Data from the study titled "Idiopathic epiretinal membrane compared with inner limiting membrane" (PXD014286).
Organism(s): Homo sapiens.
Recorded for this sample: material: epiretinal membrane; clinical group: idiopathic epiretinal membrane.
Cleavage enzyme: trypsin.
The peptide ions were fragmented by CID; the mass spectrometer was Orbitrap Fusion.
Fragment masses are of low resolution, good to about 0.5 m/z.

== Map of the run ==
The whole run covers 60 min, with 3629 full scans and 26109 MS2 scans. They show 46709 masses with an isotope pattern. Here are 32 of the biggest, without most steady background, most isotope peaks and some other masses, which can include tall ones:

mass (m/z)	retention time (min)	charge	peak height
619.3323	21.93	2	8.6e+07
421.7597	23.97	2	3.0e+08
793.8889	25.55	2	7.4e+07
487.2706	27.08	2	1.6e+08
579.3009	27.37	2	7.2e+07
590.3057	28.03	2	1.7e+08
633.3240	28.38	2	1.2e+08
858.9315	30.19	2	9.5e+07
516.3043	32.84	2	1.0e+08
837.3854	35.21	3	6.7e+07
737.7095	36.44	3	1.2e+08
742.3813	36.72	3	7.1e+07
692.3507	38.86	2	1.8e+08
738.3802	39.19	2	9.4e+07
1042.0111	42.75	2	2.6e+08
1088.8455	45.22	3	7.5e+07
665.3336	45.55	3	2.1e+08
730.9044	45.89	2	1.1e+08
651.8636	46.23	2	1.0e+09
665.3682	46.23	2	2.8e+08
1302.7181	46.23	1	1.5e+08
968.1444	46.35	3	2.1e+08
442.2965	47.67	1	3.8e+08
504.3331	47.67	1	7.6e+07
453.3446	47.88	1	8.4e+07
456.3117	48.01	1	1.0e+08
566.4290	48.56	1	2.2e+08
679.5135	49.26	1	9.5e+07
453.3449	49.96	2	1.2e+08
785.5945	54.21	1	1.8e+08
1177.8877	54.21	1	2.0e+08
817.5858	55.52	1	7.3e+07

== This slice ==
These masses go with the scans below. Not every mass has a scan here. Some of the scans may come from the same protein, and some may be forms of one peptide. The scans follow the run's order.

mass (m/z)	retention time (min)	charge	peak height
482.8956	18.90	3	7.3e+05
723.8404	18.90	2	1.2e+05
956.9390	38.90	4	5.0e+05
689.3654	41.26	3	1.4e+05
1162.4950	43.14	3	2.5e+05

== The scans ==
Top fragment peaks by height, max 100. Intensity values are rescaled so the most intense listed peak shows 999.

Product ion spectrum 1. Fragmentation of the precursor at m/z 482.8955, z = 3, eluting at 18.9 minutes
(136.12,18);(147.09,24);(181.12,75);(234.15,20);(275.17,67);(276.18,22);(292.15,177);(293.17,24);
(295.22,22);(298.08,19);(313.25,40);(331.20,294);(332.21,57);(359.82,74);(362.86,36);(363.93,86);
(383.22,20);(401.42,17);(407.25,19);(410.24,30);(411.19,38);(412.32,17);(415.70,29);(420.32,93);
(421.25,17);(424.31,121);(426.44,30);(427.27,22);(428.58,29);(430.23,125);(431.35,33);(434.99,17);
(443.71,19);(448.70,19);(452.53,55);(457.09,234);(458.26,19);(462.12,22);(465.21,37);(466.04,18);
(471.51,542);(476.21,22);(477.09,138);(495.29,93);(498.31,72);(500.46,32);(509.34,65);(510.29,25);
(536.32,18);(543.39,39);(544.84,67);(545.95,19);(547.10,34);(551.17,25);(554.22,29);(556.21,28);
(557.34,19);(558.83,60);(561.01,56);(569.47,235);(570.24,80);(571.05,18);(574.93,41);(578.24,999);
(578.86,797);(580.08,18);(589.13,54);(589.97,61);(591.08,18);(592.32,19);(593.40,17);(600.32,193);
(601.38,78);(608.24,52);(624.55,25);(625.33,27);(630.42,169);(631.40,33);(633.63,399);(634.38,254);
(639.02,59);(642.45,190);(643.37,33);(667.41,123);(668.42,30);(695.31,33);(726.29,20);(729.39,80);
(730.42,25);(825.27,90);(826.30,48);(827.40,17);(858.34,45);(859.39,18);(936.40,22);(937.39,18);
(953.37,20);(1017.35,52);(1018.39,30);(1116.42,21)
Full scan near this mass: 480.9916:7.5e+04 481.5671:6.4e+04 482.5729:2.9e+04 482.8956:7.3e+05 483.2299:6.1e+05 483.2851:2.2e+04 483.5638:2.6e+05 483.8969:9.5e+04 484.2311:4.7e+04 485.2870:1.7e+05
Peptide call: YQC[Carbamidomethyl]HEEGLVPSK
Confidence in the match: high
Peak identities: [(578.24, "y10^2+"), (331.20, "y3"), (569.47, "y10-H2O^2+"), (600.32, "y6"), (642.45, "y11^2+"), (292.15, "b2"), (477.09, "precursor-H2O^3+"), (430.23, "y4"), (424.31, "b6^2+"), (729.39, "y7"), (601.38, "y6 13C"), (498.31, "y9^2+"), (509.34, "b8^2+"), (558.83, "b9^2+"), (589.13, "b4"), (1017.35, "b8"), (858.34, "y8"), (543.39, "y5"), (431.35, "y4 13C"), (1018.39, "b8 13C"), (730.42, "y7 13C"), (147.09, "y1"), (1116.42, "b9"), (234.15, "y2"), (859.39, "y8 13C")]

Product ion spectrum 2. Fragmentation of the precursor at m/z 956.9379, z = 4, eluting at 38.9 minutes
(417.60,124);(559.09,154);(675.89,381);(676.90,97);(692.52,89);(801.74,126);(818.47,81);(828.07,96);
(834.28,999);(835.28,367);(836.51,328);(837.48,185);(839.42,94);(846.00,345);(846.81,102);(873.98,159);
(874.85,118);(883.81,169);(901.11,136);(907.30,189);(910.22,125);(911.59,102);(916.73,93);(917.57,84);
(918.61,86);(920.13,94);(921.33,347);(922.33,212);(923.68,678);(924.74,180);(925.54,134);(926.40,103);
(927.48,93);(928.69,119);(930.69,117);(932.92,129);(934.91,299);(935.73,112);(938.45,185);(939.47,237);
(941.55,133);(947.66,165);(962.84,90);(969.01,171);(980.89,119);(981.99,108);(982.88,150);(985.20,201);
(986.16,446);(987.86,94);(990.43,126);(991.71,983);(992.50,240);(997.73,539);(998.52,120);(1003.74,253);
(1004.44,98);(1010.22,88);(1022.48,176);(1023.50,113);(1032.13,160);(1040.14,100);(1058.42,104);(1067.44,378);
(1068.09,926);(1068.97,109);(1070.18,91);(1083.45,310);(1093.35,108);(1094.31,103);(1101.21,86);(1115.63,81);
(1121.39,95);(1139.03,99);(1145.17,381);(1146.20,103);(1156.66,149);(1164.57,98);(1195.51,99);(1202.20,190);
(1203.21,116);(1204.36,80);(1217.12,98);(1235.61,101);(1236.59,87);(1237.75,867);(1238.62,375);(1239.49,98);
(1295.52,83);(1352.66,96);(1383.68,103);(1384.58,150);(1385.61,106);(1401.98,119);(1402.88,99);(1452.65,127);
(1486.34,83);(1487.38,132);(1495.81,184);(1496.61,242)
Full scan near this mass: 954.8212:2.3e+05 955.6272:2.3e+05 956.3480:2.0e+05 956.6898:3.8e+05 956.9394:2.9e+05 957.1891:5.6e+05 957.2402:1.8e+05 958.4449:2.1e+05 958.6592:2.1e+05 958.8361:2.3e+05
Peptide call: LSAHTHTLSLTDINELVC[Carbamidomethyl]GAPGDAPC[Carbamidomethyl]ATSPC[Carbamidomethyl]GGAGC[Carbamidomethyl]R selected as M+1
Confidence in the match: medium
Peak identities: [(834.28, "y8"), (1237.75, "b24^2+ or y36^3+"), (923.68, "b17^2+"), (997.73, "b29^3+"), (675.89, "y13^2+"), (1067.44, "b20^2+"), (835.28, "y8 13C"), (921.33, "y9"), (846.00, "y17^2+"), (1083.45, "b31^3+"), (1003.74, "b18^2+"), (922.33, "y9 13C"), (1202.20, "b23^2+"), (1495.81, "b29^2+"), (1022.48, "y10"), (1032.13, "b19^2+"), (873.98, "b16^2+"), (910.22, "y19^2+"), (1401.98, "b27^2+"), (1023.50, "y10 13C"), (1093.35, "y11"), (1004.44, "y10-H2O")]

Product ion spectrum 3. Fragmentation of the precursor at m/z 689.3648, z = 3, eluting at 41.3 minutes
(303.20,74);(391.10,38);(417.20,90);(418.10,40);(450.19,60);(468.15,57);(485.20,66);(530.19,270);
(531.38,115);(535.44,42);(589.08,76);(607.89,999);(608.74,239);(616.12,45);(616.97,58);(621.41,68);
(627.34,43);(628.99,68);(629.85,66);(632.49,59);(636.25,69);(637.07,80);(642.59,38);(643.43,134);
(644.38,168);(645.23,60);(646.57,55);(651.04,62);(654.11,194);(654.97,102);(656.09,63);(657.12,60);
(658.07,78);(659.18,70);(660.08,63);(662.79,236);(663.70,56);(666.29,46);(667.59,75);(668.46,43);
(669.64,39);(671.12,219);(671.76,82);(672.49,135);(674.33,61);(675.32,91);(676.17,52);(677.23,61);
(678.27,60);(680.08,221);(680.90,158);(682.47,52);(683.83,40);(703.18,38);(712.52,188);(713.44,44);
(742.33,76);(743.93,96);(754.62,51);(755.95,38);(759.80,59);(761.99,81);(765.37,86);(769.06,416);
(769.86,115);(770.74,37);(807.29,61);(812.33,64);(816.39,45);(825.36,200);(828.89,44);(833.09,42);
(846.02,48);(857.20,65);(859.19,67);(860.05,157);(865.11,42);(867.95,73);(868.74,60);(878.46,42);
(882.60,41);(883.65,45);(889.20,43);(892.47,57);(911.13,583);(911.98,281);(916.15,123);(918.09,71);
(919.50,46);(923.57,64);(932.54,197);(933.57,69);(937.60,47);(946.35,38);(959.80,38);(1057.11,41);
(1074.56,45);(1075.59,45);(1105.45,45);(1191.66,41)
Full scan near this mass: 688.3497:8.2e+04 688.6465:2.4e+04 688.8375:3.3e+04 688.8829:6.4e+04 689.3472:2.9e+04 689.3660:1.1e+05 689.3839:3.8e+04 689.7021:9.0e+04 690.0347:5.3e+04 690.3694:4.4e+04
Peptide call: GYQPAHPTFPVEVLINAGR
Confidence in the match: high
Peak identities: [(607.89, "y11^2+"), (769.06, "b14^2+"), (530.19, "y5"), (662.79, "b12^2+"), (825.36, "b15^2+"), (712.52, "b13^2+"), (643.43, "y6"), (531.38, "y5 13C"), (417.20, "y4"), (742.33, "y7"), (303.20, "y3")]

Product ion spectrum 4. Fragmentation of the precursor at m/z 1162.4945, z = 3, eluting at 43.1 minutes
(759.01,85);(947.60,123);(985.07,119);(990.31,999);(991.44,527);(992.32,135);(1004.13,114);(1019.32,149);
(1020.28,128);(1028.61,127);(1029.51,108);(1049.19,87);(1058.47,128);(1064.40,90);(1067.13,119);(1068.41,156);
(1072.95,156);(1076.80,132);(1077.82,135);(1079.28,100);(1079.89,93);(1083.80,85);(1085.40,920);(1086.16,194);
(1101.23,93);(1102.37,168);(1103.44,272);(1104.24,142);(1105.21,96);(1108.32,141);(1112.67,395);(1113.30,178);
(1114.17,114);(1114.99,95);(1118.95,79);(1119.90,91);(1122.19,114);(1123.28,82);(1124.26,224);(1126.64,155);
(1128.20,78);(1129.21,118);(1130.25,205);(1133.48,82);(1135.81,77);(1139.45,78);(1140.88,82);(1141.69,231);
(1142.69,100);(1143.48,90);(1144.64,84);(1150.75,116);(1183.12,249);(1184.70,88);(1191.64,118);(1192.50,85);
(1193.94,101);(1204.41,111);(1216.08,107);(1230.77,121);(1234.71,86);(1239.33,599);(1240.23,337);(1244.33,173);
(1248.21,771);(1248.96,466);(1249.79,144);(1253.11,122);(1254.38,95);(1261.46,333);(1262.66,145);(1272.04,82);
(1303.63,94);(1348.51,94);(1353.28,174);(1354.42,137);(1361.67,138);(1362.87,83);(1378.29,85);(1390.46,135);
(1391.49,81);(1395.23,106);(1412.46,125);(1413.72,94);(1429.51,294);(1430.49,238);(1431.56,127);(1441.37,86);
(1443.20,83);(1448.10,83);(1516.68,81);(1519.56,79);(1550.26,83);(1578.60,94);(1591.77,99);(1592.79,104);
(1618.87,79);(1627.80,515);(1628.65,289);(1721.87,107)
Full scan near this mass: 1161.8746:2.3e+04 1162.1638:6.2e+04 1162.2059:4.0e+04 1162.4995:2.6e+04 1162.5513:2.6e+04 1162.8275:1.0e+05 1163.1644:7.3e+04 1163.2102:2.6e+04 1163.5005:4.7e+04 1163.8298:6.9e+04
Peptide call: C[Carbamidomethyl]APGYFHFPLC[Carbamidomethyl]QLC[Carbamidomethyl]GC[Carbamidomethyl]SPAGTLPEGC[Carbamidomethyl]DEAGR selected as M+1
Confidence in the match: fairly high
Peak identities: [(990.31, "y9"), (1085.40, "y29^3+ or y10-H2O"), (1248.21, "b22^2+"), (991.44, "y9 13C"), (1112.67, "b19^2+"), (1261.46, "y12"), (1429.51, "y14"), (1103.44, "y10"), (1430.49, "y14 13C"), (1076.80, "b18^2+"), (1028.61, "b17^2+"), (947.60, "y18^2+"), (1253.11, "y23^2+"), (985.07, "b16^2+"), (1191.64, "b21^2+"), (1004.13, "y19^2+"), (1204.41, "y11 or y22^2+"), (1395.23, "y25^2+"), (1591.77, "b28^2+ or b13"), (1578.60, "y28^2+"), (759.01, "y15^2+"), (1550.26, "y27^2+"), (1140.88, "b20^2+"), (1516.68, "y15")]

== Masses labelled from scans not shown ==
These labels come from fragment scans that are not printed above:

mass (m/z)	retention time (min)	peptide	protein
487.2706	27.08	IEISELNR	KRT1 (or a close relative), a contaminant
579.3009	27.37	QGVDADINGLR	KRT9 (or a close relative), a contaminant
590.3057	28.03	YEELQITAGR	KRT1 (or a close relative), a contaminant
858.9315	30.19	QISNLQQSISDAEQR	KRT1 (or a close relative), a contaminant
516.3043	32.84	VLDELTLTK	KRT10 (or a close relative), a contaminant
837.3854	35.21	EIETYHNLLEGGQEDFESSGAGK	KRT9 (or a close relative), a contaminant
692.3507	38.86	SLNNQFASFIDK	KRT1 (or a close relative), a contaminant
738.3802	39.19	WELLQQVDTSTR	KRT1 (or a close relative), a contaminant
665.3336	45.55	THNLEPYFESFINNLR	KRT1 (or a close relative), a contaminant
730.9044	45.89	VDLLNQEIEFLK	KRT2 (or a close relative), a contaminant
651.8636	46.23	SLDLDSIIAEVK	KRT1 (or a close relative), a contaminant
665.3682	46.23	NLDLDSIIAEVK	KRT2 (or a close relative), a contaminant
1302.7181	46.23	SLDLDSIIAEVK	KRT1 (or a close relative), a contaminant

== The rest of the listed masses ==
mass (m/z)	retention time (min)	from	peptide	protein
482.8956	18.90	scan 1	YQC[Carbamidomethyl]HEEGLVPSK	LAMB2
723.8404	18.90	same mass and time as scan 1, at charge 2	YQC[Carbamidomethyl]HEEGLVPSK	LAMB2
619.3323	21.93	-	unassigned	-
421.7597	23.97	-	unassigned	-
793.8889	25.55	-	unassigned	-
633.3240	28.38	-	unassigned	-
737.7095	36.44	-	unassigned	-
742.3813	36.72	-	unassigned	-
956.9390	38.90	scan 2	LSAHTHTLSLTDINELVC[Carbamidomethyl]GAPGDAPC[Carbamidomethyl]ATSPC[Carbamidomethyl]GGAGC[Carbamidomethyl]R selected as M+1 (uncertain)	LAMB2, if the peptide is right
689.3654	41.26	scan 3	GYQPAHPTFPVEVLINAGR	LAMA5
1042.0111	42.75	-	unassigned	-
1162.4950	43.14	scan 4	C[Carbamidomethyl]APGYFHFPLC[Carbamidomethyl]QLC[Carbamidomethyl]GC[Carbamidomethyl]SPAGTLPEGC[Carbamidomethyl]DEAGR selected as M+1	LAMA5
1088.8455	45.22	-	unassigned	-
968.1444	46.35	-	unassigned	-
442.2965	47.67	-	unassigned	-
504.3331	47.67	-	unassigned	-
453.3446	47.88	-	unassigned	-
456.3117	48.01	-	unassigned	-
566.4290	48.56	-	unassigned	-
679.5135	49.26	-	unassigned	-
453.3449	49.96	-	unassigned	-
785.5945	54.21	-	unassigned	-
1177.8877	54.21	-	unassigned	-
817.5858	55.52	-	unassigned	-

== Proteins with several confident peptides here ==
- Scans 3 and 4: 2 peptides of Laminin subunit alpha-5 (LAMA5, O15230). These scans cover residues 574-604 and 1305-1323 of its 3695 residues.